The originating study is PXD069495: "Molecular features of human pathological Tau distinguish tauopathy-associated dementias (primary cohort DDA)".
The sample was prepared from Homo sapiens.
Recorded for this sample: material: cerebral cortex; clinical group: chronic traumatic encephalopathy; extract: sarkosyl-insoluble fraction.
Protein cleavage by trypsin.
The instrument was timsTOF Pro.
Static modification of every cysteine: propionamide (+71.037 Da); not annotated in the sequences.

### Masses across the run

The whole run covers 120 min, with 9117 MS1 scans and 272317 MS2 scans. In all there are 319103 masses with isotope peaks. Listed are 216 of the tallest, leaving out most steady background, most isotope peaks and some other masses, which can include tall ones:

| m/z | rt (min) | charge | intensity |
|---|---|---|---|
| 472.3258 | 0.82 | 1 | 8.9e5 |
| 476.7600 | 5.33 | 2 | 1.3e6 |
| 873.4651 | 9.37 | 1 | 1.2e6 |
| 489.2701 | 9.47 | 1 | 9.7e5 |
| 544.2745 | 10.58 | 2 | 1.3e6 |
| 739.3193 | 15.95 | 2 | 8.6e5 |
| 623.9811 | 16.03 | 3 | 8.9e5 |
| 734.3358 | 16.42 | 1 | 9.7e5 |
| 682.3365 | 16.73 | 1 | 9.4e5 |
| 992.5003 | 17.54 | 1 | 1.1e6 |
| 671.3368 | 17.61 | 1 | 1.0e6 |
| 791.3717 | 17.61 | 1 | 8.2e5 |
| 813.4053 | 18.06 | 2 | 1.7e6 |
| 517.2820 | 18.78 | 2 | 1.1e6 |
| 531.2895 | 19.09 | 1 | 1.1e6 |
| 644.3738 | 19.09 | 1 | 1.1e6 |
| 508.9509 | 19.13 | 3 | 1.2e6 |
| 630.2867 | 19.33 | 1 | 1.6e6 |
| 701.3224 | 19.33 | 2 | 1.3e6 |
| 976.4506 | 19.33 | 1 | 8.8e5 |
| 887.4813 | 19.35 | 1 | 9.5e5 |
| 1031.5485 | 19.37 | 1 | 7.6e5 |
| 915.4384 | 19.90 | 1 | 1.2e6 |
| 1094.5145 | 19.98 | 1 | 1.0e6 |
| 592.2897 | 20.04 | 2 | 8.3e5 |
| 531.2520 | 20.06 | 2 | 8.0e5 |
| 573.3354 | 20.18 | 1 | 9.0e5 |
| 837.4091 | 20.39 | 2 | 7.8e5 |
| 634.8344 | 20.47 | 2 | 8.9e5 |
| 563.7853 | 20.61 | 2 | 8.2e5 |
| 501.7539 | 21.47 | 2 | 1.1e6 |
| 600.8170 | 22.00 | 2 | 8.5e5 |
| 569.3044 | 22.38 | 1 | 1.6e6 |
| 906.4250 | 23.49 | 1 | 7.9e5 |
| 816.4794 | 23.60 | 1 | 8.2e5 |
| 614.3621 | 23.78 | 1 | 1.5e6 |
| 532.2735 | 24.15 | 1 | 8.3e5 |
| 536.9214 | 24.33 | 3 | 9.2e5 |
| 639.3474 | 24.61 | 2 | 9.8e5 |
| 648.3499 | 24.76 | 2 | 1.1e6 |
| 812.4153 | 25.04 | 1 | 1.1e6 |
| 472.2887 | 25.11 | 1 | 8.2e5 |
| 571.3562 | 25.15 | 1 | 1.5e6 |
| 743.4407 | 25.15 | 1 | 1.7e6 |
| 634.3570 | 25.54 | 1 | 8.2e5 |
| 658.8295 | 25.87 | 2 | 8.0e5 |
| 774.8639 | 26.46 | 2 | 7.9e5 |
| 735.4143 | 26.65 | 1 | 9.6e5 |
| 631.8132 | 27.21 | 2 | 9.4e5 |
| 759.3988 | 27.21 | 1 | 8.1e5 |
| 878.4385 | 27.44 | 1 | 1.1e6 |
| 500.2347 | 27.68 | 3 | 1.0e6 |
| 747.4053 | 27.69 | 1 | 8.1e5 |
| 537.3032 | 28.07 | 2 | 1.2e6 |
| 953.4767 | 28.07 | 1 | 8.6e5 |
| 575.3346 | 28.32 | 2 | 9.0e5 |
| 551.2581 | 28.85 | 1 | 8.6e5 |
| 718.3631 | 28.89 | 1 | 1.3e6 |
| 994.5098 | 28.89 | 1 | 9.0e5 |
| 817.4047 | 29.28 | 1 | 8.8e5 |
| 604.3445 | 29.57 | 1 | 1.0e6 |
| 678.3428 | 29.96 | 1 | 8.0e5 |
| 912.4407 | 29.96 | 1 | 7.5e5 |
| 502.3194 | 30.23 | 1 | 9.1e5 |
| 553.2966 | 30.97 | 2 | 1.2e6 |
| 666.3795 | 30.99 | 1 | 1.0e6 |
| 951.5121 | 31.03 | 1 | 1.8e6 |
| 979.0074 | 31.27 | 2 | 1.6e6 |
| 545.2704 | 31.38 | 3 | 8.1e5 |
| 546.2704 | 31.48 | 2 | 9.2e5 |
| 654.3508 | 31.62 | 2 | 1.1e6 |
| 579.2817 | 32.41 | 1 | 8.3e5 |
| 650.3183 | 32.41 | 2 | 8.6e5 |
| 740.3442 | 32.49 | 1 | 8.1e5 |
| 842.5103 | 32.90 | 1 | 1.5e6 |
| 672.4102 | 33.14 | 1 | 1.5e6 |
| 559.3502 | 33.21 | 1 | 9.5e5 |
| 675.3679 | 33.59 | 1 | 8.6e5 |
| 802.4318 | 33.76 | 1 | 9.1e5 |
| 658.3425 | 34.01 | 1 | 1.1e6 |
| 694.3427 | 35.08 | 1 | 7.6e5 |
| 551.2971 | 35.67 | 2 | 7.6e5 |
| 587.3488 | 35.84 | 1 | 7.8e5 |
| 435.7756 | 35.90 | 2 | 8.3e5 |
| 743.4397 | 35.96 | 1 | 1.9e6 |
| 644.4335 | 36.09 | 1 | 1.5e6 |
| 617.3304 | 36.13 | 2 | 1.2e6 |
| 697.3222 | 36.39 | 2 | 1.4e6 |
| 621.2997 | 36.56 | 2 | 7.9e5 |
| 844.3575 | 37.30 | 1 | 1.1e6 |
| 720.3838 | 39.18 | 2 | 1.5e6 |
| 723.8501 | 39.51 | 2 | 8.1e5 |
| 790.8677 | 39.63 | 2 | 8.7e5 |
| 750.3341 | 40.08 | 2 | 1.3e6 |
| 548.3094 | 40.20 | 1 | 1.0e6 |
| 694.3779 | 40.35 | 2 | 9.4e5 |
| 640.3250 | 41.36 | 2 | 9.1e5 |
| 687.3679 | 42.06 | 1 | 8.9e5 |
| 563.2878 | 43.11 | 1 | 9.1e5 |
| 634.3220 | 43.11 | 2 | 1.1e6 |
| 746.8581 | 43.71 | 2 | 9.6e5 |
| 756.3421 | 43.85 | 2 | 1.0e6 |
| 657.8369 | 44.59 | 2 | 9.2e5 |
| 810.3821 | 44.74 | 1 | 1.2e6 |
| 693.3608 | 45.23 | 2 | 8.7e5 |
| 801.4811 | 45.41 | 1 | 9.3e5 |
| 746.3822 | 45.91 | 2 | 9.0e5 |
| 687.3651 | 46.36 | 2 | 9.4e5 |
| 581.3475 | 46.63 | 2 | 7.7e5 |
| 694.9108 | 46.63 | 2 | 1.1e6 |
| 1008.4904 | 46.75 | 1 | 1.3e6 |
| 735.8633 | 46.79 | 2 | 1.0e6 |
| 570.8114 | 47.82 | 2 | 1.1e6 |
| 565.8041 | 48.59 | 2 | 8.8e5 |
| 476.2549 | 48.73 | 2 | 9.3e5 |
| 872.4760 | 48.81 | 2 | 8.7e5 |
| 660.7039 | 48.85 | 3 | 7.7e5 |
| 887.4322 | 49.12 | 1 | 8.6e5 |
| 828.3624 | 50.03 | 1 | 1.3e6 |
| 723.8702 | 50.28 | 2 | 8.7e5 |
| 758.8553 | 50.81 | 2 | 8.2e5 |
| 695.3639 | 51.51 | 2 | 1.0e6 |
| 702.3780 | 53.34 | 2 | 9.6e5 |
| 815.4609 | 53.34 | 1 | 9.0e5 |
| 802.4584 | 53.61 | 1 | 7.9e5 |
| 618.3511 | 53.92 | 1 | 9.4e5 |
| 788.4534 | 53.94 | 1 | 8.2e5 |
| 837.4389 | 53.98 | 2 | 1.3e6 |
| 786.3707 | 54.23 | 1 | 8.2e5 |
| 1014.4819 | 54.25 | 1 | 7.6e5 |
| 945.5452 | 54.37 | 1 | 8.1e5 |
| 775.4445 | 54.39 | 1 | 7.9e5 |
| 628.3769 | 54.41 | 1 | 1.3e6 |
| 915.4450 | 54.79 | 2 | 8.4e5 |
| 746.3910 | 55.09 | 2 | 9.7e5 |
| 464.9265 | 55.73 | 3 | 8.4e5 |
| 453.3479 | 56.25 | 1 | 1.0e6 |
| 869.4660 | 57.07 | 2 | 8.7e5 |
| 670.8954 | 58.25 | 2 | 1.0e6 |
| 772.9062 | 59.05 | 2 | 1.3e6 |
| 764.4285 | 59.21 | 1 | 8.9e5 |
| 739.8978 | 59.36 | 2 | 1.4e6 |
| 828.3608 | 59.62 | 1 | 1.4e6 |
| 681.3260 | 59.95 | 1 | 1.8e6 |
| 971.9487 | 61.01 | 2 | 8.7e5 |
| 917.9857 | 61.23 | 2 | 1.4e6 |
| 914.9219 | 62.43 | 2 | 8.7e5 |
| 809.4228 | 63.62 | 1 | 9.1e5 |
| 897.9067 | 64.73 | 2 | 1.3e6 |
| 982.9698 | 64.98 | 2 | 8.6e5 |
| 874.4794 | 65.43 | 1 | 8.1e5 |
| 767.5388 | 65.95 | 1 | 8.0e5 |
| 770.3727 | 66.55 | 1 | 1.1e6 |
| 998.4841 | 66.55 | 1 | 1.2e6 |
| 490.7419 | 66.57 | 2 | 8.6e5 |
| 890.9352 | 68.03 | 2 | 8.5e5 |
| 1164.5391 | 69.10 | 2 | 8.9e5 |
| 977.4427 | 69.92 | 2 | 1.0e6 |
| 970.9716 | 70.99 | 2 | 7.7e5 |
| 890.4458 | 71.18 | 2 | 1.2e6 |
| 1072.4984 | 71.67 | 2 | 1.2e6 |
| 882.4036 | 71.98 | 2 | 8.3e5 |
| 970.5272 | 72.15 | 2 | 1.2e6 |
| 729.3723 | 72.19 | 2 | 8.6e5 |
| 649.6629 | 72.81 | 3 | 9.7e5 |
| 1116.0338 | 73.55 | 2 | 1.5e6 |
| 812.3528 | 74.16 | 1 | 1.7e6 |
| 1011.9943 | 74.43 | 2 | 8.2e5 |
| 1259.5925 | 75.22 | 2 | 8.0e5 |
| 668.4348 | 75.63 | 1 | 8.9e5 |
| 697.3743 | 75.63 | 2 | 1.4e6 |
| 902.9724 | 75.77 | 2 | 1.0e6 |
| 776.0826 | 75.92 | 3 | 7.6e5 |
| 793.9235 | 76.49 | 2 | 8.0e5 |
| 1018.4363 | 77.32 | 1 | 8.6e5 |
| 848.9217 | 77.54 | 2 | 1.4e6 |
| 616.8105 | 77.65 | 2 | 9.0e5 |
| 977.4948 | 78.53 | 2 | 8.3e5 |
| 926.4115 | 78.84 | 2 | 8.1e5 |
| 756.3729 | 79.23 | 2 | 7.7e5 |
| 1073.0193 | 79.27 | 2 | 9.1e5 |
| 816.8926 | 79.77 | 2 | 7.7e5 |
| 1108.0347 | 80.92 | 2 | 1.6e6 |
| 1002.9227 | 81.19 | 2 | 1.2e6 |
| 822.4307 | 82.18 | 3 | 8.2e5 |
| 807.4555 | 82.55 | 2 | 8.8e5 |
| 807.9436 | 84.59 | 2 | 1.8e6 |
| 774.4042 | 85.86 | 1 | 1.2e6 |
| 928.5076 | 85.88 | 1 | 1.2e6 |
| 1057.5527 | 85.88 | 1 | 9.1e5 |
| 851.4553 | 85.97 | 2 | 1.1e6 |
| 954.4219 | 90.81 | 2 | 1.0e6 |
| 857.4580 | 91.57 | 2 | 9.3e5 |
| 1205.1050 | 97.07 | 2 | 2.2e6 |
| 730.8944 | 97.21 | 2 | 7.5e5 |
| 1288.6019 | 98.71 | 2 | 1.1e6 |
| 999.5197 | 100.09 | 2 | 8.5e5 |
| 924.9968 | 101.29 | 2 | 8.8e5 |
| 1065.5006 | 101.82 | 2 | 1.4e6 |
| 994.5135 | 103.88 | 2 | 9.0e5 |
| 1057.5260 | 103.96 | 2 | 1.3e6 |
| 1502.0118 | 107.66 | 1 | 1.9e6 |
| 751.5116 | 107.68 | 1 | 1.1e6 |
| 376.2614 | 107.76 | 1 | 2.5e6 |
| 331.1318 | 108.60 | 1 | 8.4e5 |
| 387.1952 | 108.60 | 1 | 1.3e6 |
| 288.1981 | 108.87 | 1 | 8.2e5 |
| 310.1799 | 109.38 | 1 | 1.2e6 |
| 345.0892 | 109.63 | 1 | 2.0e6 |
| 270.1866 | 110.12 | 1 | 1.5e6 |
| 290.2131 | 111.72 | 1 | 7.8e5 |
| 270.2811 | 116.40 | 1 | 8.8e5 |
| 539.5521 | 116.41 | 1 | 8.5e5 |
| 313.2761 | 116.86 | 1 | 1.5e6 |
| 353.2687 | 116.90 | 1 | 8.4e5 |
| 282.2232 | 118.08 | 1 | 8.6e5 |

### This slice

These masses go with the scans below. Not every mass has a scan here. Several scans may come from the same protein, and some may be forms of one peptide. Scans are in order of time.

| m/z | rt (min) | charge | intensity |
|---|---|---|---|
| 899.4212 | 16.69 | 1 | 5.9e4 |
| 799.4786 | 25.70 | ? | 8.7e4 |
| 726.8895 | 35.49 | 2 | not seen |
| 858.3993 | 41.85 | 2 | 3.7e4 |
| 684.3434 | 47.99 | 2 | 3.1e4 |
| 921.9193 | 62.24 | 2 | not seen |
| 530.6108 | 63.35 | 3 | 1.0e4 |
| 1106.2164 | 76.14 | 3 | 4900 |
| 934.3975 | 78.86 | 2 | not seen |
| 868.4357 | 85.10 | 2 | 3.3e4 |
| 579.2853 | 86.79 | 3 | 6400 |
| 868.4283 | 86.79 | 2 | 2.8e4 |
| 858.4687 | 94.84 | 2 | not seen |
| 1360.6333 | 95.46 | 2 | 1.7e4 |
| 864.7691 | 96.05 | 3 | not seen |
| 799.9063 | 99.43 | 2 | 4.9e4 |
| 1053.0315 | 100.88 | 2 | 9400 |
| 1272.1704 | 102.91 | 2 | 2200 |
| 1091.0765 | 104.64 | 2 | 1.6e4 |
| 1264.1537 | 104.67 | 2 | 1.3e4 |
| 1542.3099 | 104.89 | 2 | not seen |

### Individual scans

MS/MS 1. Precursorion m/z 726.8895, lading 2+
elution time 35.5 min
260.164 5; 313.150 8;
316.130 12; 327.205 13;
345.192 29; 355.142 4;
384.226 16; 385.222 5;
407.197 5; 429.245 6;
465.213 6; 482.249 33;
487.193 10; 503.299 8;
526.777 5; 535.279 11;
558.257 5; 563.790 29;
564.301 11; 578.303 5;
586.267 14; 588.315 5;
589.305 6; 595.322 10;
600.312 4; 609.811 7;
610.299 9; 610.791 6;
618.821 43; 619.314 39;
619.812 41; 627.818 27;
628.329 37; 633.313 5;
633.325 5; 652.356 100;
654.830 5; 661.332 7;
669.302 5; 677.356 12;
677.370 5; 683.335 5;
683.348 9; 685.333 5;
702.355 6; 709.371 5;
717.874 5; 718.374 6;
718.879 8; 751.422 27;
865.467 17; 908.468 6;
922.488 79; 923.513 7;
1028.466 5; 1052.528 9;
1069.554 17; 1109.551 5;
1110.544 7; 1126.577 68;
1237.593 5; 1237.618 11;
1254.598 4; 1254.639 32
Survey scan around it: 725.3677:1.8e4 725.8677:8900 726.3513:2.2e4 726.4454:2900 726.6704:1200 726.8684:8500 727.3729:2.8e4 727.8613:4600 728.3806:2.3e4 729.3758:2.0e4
Proposed sequence: M(ox)APVGGGGRPVGGPAR picked at isotope +1 - 0.45
Source protein: Metal transporter CNNM4 (CNNM4, Q6P4Q7), if the peptide is right
Annotation:
* 923.513 = y10
* 316.130 = b3
* 586.267 = b7
* 1052.528 = b12
* 526.777 = b12(2+)
* 1109.551 = b13
* 717.874 = precursor-NH3(2+)
* 718.374 = precursor-NH3(2+) isotope
* 718.879 = precursor-NH3(2+) 2nd isotope

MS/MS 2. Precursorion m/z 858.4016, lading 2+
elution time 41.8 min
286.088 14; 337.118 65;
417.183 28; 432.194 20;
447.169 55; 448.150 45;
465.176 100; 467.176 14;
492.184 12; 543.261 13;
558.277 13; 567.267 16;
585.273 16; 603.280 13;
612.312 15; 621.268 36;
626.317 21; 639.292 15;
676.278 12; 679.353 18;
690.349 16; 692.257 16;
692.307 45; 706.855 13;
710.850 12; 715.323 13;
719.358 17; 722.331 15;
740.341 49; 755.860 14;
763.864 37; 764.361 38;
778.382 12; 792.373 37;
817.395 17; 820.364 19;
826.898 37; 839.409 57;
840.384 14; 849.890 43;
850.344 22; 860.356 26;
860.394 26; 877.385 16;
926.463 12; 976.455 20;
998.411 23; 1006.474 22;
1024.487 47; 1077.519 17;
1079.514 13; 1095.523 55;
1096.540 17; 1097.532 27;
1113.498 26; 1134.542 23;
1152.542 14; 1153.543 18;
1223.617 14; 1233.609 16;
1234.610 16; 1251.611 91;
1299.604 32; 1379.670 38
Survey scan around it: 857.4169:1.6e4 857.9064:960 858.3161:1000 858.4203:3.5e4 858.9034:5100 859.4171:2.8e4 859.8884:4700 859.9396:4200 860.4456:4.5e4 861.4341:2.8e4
Proposed sequence: ECISVHVGQAGVQM(ox)GN - 0.99
Source protein: Tubulin alpha-4A chain (TUBA4A, P68366)
Annotation:
* 337.118 = y3
* 465.176 = y4
* 621.268 = y6
* 692.307 = y7
* 820.364 = y8
* 877.385 = y9
* 976.455 = y10
* 1113.498 = y11
* 1299.604 = y13
* 706.855 = y14(2+)
* 417.183 = b3
* 603.280 = b5
* 740.341 = b6
* 839.409 = b7
* 1024.487 = b9
* 1095.523 = b10
* 1152.542 = b11
* 1251.611 = b12
* 626.317 = b12(2+)
* 1379.670 = b13
* 690.349 = b13(2+)
* 763.864 = b14(2+)
* 792.373 = b15(2+)
* 447.169 = y4-H2O
* 448.150 = y4-NH3
* 860.356 = y9-NH3
* 286.088 = b2-H2O
* 585.273 = b5-H2O
* 722.331 = b6-H2O
* 1006.474 = b9-H2O
* 1077.519 = b10-H2O
* 1134.542 = b11-H2O
* 1233.609 = b12-H2O
* 1234.610 = b12-NH3
* 1223.617 = a12
* 849.890 = precursor-NH3(2+)
* 432.194 = internal GVQM(ox)
* 764.361 = b14(2+) isotope
* 1153.543 = b11 isotope

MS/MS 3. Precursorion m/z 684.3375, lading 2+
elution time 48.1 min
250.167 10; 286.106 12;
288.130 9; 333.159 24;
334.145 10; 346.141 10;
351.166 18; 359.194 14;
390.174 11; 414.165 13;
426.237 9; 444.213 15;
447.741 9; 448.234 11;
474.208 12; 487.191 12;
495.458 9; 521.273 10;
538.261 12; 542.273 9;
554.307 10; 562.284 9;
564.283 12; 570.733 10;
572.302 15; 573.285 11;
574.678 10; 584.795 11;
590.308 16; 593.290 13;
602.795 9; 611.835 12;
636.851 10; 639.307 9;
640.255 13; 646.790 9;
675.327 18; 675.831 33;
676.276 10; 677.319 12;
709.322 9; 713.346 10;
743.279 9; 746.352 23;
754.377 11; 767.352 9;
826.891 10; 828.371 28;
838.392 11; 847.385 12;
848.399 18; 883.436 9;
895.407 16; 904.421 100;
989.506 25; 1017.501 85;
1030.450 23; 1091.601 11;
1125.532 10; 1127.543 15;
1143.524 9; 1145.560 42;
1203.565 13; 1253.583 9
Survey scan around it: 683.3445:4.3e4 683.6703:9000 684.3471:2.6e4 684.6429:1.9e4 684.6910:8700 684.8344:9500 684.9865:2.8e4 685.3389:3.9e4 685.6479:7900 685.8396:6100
Proposed sequence: KLSDQCTGLQGF - 0.99
Source protein: Tubulin alpha-4A chain (TUBA4A, P68366)
Annotation:
* 351.166 = y3
* 521.273 = y5
* 572.302 = b5
* 746.352 = b6
* 847.385 = b7
* 904.421 = b8
* 1017.501 = b9
* 1145.560 = b10
* 573.285 = b10(2+)
* 334.145 = y3-NH3
* 426.237 = b4-H2O
* 1127.543 = b10-H2O
* 564.283 = b10-H2O(2+)
* 593.290 = b11-NH3(2+)
* 989.506 = a9
* 675.327 = precursor-H2O(2+)
* 675.831 = precursor-NH3(2+)

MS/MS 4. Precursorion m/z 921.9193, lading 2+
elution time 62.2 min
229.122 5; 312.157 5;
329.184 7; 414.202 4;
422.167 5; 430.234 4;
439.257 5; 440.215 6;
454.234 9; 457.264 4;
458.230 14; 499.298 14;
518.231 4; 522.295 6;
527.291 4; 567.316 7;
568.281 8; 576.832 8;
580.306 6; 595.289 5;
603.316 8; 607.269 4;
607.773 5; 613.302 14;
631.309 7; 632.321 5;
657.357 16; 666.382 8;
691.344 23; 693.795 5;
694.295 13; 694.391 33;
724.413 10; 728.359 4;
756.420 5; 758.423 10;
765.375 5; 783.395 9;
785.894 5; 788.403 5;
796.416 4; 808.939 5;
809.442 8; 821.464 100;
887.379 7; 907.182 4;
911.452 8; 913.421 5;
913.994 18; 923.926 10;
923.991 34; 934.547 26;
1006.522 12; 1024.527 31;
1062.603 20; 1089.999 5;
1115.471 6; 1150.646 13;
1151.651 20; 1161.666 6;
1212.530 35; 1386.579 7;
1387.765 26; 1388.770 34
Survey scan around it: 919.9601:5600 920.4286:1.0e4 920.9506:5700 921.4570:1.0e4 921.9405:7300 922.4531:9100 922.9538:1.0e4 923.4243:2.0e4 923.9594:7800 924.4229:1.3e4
Proposed sequence: LLTECPPMMDTEYTK - 0.90
Source protein: Exportin-2 (CSE1L, P55060)
Annotation:
* 887.379 = y7
* 1115.471 = y9
* 1212.530 = y10
* 1386.579 = y11
* 693.795 = y11(2+)
* 457.264 = b4
* 631.309 = b5
* 728.359 = b6
* 439.257 = b4-H2O
* 613.302 = b5-H2O
* 603.316 = a5

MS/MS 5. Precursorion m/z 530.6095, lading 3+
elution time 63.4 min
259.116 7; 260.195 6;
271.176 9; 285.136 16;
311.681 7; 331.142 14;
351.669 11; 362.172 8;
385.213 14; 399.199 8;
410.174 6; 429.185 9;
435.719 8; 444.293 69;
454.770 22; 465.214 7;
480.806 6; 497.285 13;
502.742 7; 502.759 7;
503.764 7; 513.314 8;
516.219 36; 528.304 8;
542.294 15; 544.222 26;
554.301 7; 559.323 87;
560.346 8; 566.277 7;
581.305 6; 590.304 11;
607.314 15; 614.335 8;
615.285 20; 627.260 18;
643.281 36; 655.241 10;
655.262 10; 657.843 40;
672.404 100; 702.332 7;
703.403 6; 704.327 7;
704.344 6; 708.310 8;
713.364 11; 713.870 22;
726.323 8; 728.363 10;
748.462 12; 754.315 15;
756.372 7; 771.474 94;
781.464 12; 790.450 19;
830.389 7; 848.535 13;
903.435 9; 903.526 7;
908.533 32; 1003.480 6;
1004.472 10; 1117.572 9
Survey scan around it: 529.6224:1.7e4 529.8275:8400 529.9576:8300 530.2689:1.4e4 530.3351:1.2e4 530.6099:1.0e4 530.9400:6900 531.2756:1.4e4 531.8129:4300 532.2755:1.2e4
Proposed sequence: FQSGDFHVIN(deam)GVLR - 0.99
Source protein: Exportin-2 (CSE1L, P55060)
Annotation:
* 444.293 = y4
* 559.323 = y5
* 672.404 = y6
* 771.474 = y7
* 908.533 = y8
* 454.770 = y8(2+)
* 528.304 = y9(2+)
* 614.335 = y11(2+)
* 657.843 = y12(2+)
* 410.174 = b7(2+)
* 271.176 = y2-NH3
* 542.294 = y5-NH3
* 713.364 = y13-NH3(2+)
* 285.136 = internal FH
* 497.285 = internal FHVI

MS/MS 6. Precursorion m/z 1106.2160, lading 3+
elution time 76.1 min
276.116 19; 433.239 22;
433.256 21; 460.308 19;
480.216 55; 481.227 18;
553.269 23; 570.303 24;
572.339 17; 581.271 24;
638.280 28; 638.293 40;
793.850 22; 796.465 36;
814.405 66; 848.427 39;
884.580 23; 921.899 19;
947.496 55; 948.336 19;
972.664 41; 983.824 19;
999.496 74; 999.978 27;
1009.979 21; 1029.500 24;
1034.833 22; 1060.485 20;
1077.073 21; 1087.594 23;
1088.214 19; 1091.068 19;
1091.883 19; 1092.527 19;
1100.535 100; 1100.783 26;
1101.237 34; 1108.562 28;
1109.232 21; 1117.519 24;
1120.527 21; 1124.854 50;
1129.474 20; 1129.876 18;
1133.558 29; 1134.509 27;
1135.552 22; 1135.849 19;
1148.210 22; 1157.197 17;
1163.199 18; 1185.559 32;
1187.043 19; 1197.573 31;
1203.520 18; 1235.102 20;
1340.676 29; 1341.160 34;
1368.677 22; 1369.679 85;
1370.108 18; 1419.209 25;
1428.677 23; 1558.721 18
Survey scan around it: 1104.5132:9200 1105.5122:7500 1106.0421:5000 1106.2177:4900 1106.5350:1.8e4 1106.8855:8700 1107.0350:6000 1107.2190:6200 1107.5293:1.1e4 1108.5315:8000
Proposed sequence: unidentified

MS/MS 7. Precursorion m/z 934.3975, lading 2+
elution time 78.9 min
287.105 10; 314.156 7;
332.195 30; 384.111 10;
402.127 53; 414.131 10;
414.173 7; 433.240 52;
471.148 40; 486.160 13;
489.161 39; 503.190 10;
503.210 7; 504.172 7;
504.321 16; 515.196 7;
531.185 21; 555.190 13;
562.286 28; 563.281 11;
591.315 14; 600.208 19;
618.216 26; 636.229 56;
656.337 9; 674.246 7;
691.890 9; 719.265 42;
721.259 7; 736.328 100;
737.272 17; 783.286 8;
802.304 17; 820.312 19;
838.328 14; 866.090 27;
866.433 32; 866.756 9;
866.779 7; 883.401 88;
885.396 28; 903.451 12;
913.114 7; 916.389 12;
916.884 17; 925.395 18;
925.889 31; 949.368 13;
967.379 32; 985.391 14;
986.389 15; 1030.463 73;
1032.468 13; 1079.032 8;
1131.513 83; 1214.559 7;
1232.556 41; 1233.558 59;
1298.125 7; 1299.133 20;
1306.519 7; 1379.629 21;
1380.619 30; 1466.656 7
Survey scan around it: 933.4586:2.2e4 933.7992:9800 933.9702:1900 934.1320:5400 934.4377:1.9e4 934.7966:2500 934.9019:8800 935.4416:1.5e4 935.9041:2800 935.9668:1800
Proposed sequence: GGGDDSFTTFFCETGAGK - 0.99
Source protein: Tubulin alpha-4A chain (TUBA4A, P68366)
Annotation:
* 332.195 = y4
* 433.240 = y5
* 562.286 = y6
* 736.328 = y7
* 883.401 = y8
* 1030.463 = y9
* 1131.513 = y10
* 1232.556 = y11
* 1379.629 = y12
* 1466.656 = y13
* 402.127 = b5
* 489.161 = b6
* 636.229 = b7
* 737.272 = b8
* 838.328 = b9
* 985.391 = b10
* 1306.519 = b12
* 1214.559 = y11-H2O
* 384.111 = b5-H2O
* 471.148 = b6-H2O
* 618.216 = b7-H2O
* 719.265 = b8-H2O
* 820.312 = b9-H2O
* 967.379 = b10-H2O
* 925.395 = precursor-H2O(2+)
* 925.889 = precursor-NH3(2+)
* 986.389 = b10 isotope
* 1233.558 = y11 isotope

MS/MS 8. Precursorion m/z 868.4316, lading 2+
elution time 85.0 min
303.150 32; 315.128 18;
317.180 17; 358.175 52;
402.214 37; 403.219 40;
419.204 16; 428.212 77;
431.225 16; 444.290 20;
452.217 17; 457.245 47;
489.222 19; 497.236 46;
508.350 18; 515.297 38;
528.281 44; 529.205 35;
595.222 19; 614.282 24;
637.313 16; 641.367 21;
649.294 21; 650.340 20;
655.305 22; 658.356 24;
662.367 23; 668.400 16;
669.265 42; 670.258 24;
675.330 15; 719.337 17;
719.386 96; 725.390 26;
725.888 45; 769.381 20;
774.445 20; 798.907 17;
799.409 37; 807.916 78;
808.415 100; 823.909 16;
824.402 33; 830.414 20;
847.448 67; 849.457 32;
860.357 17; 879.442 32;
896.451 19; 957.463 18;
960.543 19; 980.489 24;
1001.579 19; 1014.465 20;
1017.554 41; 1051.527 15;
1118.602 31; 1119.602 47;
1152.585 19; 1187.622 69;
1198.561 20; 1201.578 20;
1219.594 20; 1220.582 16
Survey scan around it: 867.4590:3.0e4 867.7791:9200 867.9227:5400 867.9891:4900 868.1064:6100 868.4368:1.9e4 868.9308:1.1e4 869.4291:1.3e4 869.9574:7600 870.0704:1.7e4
Proposed sequence: LSDQCTGLQGFLVFH - 0.99
Source protein: Tubulin alpha-4A chain (TUBA4A, P68366)
Annotation:
* 402.214 = y3
* 515.297 = y4
* 662.367 = y5
* 719.386 = y6
* 847.448 = y7
* 1017.554 = y9
* 1118.602 = y10
* 830.414 = y7-NH3

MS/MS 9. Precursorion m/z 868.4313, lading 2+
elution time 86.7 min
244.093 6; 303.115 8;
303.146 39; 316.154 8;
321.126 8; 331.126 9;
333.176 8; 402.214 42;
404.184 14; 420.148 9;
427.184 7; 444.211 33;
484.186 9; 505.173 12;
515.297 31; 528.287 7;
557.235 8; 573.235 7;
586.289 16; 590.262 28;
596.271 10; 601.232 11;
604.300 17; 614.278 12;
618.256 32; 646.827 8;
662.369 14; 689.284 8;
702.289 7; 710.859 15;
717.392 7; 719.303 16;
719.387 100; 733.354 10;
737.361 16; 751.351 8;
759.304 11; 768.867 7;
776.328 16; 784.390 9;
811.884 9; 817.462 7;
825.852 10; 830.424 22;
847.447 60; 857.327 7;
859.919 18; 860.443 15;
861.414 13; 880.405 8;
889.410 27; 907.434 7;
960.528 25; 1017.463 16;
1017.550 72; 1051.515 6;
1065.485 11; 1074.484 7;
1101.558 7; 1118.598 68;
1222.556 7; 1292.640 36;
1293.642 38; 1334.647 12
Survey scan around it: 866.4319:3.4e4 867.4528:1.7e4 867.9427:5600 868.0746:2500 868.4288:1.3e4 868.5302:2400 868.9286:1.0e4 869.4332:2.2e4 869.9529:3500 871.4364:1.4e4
The same precursor as scan 8, but 2 min later. Shared peaks include scan 8's y3, y4, y5, y6, y7, y9 and y10.
Proposed sequence: LSDQCTGLQGFLVFH - 0.99
Source protein: Tubulin alpha-4A chain (TUBA4A, P68366)
Annotation:
* 303.146 = y2
* 402.214 = y3
* 515.297 = y4
* 662.369 = y5
* 719.387 = y6
* 847.447 = y7
* 960.528 = y8
* 1017.550 = y9
* 1118.598 = y10
* 1292.640 = y11
* 646.827 = y11(2+)
* 710.859 = y12(2+)
* 811.884 = y14(2+)
* 316.154 = b3
* 444.211 = b4
* 618.256 = b5
* 719.303 = b6
* 776.328 = b7
* 889.410 = b8
* 1017.463 = b9
* 1074.484 = b10
* 1334.647 = b12
* 830.424 = y7-NH3
* 1101.558 = y10-NH3
* 427.184 = b4-NH3
* 601.232 = b5-NH3
* 702.289 = b6-NH3
* 759.304 = b7-NH3
* 590.262 = a5
* 861.414 = a8
* 859.919 = precursor-NH3(2+)
* 244.093 = internal DQ
* 303.115 = internal QC
* 331.126 = internal SDQ
* 505.173 = internal SDQC
* 1293.642 = y11 isotope

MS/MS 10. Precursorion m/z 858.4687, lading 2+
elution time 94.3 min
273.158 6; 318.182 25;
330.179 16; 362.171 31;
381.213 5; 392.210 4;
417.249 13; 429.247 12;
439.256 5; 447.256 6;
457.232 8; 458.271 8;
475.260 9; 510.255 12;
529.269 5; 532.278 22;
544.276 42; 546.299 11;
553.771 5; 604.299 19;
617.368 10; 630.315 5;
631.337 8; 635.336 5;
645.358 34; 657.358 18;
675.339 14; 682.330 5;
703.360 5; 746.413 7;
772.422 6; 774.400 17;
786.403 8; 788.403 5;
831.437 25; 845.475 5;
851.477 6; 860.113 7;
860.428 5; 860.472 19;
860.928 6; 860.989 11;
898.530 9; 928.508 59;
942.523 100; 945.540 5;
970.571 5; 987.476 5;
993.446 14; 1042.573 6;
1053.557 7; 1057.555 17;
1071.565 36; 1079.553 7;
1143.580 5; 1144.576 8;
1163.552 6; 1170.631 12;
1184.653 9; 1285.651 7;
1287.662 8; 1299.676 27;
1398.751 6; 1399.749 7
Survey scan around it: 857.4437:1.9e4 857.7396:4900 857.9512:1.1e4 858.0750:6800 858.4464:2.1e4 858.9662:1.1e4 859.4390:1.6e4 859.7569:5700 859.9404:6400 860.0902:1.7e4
Proposed sequence: AVFVDLEPTVIDEIR - 0.99
Source protein: Tubulin alpha-4A chain (TUBA4A, P68366)
Annotation:
* 845.475 = y7
* 942.523 = y8
* 1398.751 = y12
* 318.182 = b3
* 417.249 = b4
* 532.278 = b5
* 645.358 = b6
* 774.400 = b7
* 1071.565 = b10
* 1184.653 = b11
* 1299.676 = b12
* 1053.557 = b10-H2O
* 617.368 = a6
* 362.171 = internal FVD
* 1399.749 = y12 isotope

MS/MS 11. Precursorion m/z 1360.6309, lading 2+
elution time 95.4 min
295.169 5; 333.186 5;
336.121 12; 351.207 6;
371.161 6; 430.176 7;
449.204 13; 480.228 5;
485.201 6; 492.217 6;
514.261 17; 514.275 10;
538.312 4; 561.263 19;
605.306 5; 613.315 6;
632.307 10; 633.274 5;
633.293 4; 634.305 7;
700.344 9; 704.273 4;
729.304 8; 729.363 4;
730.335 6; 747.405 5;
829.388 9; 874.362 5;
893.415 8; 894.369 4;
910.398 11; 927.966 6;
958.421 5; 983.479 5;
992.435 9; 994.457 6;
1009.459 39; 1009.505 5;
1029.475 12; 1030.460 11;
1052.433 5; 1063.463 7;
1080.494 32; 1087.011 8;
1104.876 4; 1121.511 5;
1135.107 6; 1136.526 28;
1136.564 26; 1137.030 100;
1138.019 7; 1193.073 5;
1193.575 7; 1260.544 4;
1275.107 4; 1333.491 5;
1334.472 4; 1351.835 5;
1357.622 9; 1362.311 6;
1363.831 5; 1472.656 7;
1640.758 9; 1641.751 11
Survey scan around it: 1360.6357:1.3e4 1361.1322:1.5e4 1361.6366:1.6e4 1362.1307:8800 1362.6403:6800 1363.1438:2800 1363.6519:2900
Proposed sequence: N(deam)GYIPSNYVAPADSIQAEEWYFGK - 0.95
Source protein: Tyrosine-protein kinase Yes (YES1, P07947)
Annotation:
* 351.207 = y3
* 514.261 = y4
* 700.344 = y5
* 829.388 = y6
* 958.421 = y7
* 1029.475 = y8
* 1357.622 = y11
* 1472.656 = y12
* 1640.758 = y14
* 1136.526 = y20(2+)
* 1193.073 = y21(2+)
* 336.121 = b3
* 449.204 = b4
* 633.293 = b6
* 910.398 = b8
* 1009.459 = b9
* 1080.494 = b10
* 992.435 = b9-NH3
* 1063.463 = b10-NH3
* 561.263 = internal PSNYV
* 632.307 = internal PSNYVA
* 1193.575 = y21(2+) isotope
* 1641.751 = y14 isotope

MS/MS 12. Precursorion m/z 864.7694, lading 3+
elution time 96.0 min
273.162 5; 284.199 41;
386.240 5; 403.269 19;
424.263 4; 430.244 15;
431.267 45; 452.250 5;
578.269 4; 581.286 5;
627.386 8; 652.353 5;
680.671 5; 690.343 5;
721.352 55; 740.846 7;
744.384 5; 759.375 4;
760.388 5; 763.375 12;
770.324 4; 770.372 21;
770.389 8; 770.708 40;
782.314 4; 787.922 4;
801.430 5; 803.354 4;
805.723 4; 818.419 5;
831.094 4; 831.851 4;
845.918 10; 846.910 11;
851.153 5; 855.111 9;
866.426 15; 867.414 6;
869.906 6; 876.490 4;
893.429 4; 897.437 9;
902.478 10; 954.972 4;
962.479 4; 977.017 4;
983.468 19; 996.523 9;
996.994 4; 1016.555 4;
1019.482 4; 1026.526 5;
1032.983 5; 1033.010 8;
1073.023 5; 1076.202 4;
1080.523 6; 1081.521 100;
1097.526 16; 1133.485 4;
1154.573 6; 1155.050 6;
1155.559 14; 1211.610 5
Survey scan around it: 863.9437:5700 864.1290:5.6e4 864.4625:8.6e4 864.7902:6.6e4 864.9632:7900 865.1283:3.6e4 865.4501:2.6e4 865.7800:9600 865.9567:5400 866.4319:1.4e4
Proposed sequence: GLLFPVCTPLPVEGELCHDPASR - 0.90
Source protein: Dickkopf-related protein 3 (DKK3, Q9UBP4)
Annotation:
* 430.244 = y4
* 578.269 = y10(2+)
* 740.846 = y13(2+)
* 845.918 = y15(2+)
* 983.468 = y17(2+)
* 1032.983 = y18(2+)
* 1081.521 = y19(2+)
* 1155.050 = y20(2+)
* 770.372 = y20(3+)
* 1211.610 = y21(2+)
* 284.199 = b3
* 431.267 = b4
* 627.386 = b6
* 801.430 = b7
* 902.478 = b8
* 1073.023 = b19-H2O(2+)
* 403.269 = a4
* 770.708 = y20(3+) isotope
* 1155.559 = y20(2+) isotope

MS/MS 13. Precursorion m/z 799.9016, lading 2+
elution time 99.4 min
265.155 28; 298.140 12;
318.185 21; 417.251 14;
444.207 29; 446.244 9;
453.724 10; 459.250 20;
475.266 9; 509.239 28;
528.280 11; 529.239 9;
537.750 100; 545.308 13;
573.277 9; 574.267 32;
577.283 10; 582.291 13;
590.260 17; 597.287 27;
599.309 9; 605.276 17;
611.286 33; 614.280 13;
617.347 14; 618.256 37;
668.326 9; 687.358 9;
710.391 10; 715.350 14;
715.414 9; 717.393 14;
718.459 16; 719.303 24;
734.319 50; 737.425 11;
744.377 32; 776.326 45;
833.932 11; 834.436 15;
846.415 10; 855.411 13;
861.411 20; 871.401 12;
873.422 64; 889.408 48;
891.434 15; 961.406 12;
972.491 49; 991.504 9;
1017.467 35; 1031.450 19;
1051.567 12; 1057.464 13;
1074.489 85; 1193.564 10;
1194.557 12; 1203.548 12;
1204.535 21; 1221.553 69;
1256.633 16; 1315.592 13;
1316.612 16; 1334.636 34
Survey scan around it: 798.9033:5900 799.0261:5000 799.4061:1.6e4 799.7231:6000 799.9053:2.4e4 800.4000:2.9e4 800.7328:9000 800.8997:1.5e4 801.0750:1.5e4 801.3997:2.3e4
Relative to scan 9, the neutral mass is about 137.06 Da lighter. The peaks in common include that scan's b4, b5, b6, b7, b8, b9, b10 and b12. Shifted by that mass: that scan's y3 to 265.155 (y2 here), y7 to 710.391 (y6 here).
Proposed sequence: LSDQCTGLQGFLVF - 0.99
Source protein: Tubulin alpha-4A chain (TUBA4A, P68366)
Annotation:
* 265.155 = y2
* 710.391 = y6
* 444.207 = b4
* 618.256 = b5
* 719.303 = b6
* 776.326 = b7
* 889.408 = b8
* 1017.467 = b9
* 1074.489 = b10
* 1221.553 = b11
* 1334.636 = b12
* 298.140 = b3-H2O
* 871.401 = b8-H2O
* 1057.464 = b10-NH3
* 1203.548 = b11-H2O
* 1204.535 = b11-NH3
* 1316.612 = b12-H2O
* 590.260 = a5
* 861.411 = a8
* 1193.564 = a11
* 417.251 = internal GFLV
* 1194.557 = a11 isotope

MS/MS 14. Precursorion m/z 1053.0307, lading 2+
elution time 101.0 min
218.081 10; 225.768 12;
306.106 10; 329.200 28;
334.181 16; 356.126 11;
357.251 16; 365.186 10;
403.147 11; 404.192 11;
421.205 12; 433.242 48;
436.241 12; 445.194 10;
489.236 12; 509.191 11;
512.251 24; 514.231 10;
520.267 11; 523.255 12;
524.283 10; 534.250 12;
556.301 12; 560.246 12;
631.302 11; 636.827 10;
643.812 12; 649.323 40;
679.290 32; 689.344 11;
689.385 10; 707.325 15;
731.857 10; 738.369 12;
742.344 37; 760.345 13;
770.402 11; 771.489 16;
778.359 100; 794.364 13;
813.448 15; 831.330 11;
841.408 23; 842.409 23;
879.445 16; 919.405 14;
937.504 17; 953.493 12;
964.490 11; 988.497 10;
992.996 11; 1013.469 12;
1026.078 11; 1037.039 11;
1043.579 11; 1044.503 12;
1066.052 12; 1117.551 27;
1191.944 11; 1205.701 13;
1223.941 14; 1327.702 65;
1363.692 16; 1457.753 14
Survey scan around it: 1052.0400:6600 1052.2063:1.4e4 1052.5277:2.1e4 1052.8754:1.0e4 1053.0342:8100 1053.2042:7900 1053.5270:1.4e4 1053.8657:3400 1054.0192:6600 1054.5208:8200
Proposed sequence: YAVVSEEPIYIVTEFMSK - 0.99
Source protein: Tyrosine-protein kinase Yes (YES1, P07947)
Annotation:
* 365.186 = y3
* 512.251 = y4
* 742.344 = y6
* 841.408 = y7
* 1117.551 = y9
* 1327.702 = y11
* 334.181 = b3
* 433.242 = b4
* 520.267 = b5
* 649.323 = b6
* 778.359 = b7
* 988.497 = b9
* 1363.692 = b12
* 631.302 = b6-H2O
* 760.345 = b7-H2O
* 1044.503 = precursor-NH3(2+)
* 445.194 = internal VSEE
* 842.409 = y7 isotope

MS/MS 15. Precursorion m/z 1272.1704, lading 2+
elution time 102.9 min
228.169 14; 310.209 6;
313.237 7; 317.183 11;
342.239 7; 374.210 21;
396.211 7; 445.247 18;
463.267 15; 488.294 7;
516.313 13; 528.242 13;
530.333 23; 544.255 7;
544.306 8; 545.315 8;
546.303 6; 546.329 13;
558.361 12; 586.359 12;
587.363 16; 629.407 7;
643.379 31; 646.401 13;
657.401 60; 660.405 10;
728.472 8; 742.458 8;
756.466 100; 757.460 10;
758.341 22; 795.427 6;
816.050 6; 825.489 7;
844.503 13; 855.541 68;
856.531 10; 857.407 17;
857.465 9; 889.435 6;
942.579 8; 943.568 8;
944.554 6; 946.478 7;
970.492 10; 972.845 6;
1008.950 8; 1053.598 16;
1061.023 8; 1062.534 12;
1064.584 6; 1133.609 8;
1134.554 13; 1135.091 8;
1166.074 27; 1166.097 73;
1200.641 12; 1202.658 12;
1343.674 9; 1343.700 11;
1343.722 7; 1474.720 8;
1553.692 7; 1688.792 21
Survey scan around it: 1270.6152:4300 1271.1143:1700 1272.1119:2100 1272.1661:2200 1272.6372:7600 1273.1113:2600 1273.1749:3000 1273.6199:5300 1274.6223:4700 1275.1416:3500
Proposed sequence: LVPLYAVVSEEPIYIVTEFM(ox)SK - 0.99
Source protein: Tyrosine-protein kinase Yes (YES1, P07947)
Annotation:
* 528.242 = y4
* 758.341 = y6
* 857.407 = y7
* 970.492 = y8
* 1343.700 = y11
* 1688.792 = y14
* 1061.023 = y18(2+)
* 1166.097 = y20(2+)
* 310.209 = b3
* 586.359 = b5
* 657.401 = b6
* 756.466 = b7
* 855.541 = b8
* 942.579 = b9
* 1200.641 = b11
* 317.183 = y3-CH4SO
* 1053.598 = b10-H2O
* 629.407 = a6
* 728.472 = a7
* 374.210 = internal PLY
* 445.247 = internal PLYA
* 643.379 = internal PLYAVV

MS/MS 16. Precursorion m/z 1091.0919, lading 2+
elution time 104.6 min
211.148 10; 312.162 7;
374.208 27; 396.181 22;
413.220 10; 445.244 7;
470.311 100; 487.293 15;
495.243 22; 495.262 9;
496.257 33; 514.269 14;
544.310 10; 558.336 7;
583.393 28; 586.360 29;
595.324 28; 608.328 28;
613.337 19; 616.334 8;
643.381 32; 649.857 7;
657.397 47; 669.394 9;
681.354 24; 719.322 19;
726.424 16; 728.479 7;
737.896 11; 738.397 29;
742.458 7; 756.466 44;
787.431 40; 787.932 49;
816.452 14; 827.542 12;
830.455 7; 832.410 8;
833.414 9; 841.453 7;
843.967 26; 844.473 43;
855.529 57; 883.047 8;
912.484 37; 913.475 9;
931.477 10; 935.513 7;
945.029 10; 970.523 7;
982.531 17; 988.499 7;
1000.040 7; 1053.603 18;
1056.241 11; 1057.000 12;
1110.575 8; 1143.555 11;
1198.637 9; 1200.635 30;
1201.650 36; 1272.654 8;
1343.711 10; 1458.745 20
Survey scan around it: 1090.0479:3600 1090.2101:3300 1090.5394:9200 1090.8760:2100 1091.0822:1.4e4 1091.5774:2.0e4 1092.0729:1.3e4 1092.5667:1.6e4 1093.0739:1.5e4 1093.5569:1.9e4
Compared with scan 15, this peptide measures about 362.16 Da lighter. The peaks in common include that scan's b5, b6, b7, b8 and b11. Moved by the same mass: scan 15's y6 to 396.181 (y3 here), y7 to 495.243 (y4 here), y8 to 608.328 (y5 here).
Proposed sequence: LVPLYAVVSEEPIYIVTEF - 0.99
Source protein: Tyrosine-protein kinase Yes (YES1, P07947)
Annotation:
* 396.181 = y3
* 495.243 = y4
* 608.328 = y5
* 1110.575 = y9
* 586.360 = b5
* 657.397 = b6
* 756.466 = b7
* 855.529 = b8
* 1200.635 = b11
* 1053.603 = b10-H2O
* 827.542 = a8
* 374.208 = internal PLY
* 445.244 = internal PLYA
* 487.293 = internal PIYI
* 544.310 = internal PLYAV
* 643.381 = internal PLYAVV

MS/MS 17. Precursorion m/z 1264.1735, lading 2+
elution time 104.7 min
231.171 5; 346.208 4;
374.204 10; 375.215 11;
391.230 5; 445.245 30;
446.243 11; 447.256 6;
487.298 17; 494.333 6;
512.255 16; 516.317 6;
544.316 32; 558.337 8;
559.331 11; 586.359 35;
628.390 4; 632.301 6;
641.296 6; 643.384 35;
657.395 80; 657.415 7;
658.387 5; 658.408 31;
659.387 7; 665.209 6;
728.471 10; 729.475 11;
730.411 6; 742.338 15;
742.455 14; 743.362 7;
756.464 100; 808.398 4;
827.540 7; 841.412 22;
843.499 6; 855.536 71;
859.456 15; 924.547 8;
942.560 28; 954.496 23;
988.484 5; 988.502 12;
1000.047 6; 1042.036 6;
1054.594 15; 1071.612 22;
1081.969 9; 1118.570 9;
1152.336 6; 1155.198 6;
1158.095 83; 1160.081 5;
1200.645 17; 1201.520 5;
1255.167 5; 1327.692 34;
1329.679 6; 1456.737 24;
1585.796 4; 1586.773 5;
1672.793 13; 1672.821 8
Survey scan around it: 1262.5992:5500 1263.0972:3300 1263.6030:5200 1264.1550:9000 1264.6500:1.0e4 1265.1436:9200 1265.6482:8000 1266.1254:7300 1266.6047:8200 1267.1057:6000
Against scan 15, this peptide measures about 15.99 Da lighter. The peaks in common include that scan's b5, b6, b7, b8, b9 and b11. Shifted by that mass: scan 15's y4 to 512.255, y6 to 742.338, y7 to 841.412, y8 to 954.496, y11 to 1327.692.
Proposed sequence: LVPLYAVVSEEPIYIVTEFMSK - 0.99
Source protein: Tyrosine-protein kinase Yes (YES1, P07947)
Annotation:
* 512.255 = y4
* 641.296 = y5
* 742.338 = y6
* 841.412 = y7
* 954.496 = y8
* 1327.692 = y11
* 1456.737 = y12
* 1585.796 = y13
* 1672.821 = y14
* 1158.095 = y20(2+)
* 586.359 = b5
* 657.395 = b6
* 756.464 = b7
* 855.536 = b8
* 942.560 = b9
* 1071.612 = b10
* 1200.645 = b11
* 924.547 = b9-H2O
* 728.471 = a7
* 827.540 = a8
* 1255.167 = precursor-H2O(2+)
* 374.204 = internal PLY
* 445.245 = internal PLYA
* 447.256 = internal LYAV
* 544.316 = internal PLYAV
* 643.384 = internal PLYAVV

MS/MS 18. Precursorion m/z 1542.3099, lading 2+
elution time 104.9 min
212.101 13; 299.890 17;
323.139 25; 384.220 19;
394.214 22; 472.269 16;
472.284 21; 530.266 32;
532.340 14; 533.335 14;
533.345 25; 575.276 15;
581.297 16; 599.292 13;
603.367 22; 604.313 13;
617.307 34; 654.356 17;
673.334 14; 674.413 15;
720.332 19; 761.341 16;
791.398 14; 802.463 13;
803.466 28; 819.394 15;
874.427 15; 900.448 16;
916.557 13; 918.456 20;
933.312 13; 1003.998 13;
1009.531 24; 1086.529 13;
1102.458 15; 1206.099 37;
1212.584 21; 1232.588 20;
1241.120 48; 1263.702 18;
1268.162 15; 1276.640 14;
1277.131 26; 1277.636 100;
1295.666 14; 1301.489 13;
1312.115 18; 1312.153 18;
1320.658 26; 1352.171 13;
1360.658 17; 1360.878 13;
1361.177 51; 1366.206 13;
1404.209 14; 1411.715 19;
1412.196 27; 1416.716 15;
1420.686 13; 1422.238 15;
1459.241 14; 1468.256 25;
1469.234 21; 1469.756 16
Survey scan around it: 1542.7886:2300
Proposed sequence: VPSM(ox)VSTSLNAEALQYLQGYLQAASVTLL - 0.90
Source protein: Exportin-2 (CSE1L, P55060)
Annotation:
* 532.340 = y5
* 603.367 = y6
* 674.413 = y7
* 802.463 = y8
* 1263.702 = y12
* 530.266 = b5
* 617.307 = b6
* 918.456 = b9
* 1232.588 = b12
* 1416.716 = b14
* 599.292 = b6-H2O
* 900.448 = b9-H2O
* 1086.529 = b11-NH3

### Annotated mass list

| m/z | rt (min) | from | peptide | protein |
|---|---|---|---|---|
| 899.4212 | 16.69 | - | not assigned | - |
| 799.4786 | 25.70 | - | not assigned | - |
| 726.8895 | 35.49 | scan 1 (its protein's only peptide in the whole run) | M(ox)APVGGGGRPVGGPAR picked at isotope +1 (only a guess) | CNNM4, if the peptide is right (rests on one peptide) |
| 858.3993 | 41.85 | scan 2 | ECISVHVGQAGVQM(ox)GN | TUBA4A |
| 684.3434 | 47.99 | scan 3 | KLSDQCTGLQGF | TUBA4A |
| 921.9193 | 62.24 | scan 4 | LLTECPPMMDTEYTK | CSE1L |
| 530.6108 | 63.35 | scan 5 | FQSGDFHVIN(deam)GVLR | CSE1L |
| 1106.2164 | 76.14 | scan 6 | not assigned | - |
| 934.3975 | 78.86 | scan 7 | GGGDDSFTTFFCETGAGK | TUBA4A |
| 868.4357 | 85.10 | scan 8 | LSDQCTGLQGFLVFH | TUBA4A |
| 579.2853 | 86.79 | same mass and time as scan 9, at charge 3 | LSDQCTGLQGFLVFH | TUBA4A |
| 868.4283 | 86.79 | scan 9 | LSDQCTGLQGFLVFH | TUBA4A |
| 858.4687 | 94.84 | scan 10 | AVFVDLEPTVIDEIR | TUBA4A |
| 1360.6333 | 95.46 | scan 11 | N(deam)GYIPSNYVAPADSIQAEEWYFGK | YES1 |
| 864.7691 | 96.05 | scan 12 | GLLFPVCTPLPVEGELCHDPASR | DKK3 |
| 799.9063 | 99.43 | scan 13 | LSDQCTGLQGFLVF | TUBA4A |
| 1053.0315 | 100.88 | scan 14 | YAVVSEEPIYIVTEFMSK | YES1 |
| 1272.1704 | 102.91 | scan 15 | LVPLYAVVSEEPIYIVTEFM(ox)SK | YES1 |
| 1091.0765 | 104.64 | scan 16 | LVPLYAVVSEEPIYIVTEF | YES1 |
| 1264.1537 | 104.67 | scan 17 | LVPLYAVVSEEPIYIVTEFMSK | YES1 |
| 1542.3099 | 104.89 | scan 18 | VPSM(ox)VSTSLNAEALQYLQGYLQAASVTLL | CSE1L |

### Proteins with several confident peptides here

- Scans 2, 3, 7, 8, 9, 10 and 13: 6 peptides of Tubulin alpha-4A chain (TUBA4A, P68366). These scans cover residues 3-18, 43-60, 65-79 and 124-139 of its 448 residues.
- Scans 4, 5 and 18: 3 peptides of Exportin-2 (CSE1L, P55060). These scans cover residues 138-151, 849-863 and 943-971 of its 971 residues.
- Scans 11, 14, 15, 16 and 17: 4 peptides of Tyrosine-protein kinase Yes (YES1, P07947). These scans cover residues 139-162 and 332-353 of its 543 residues.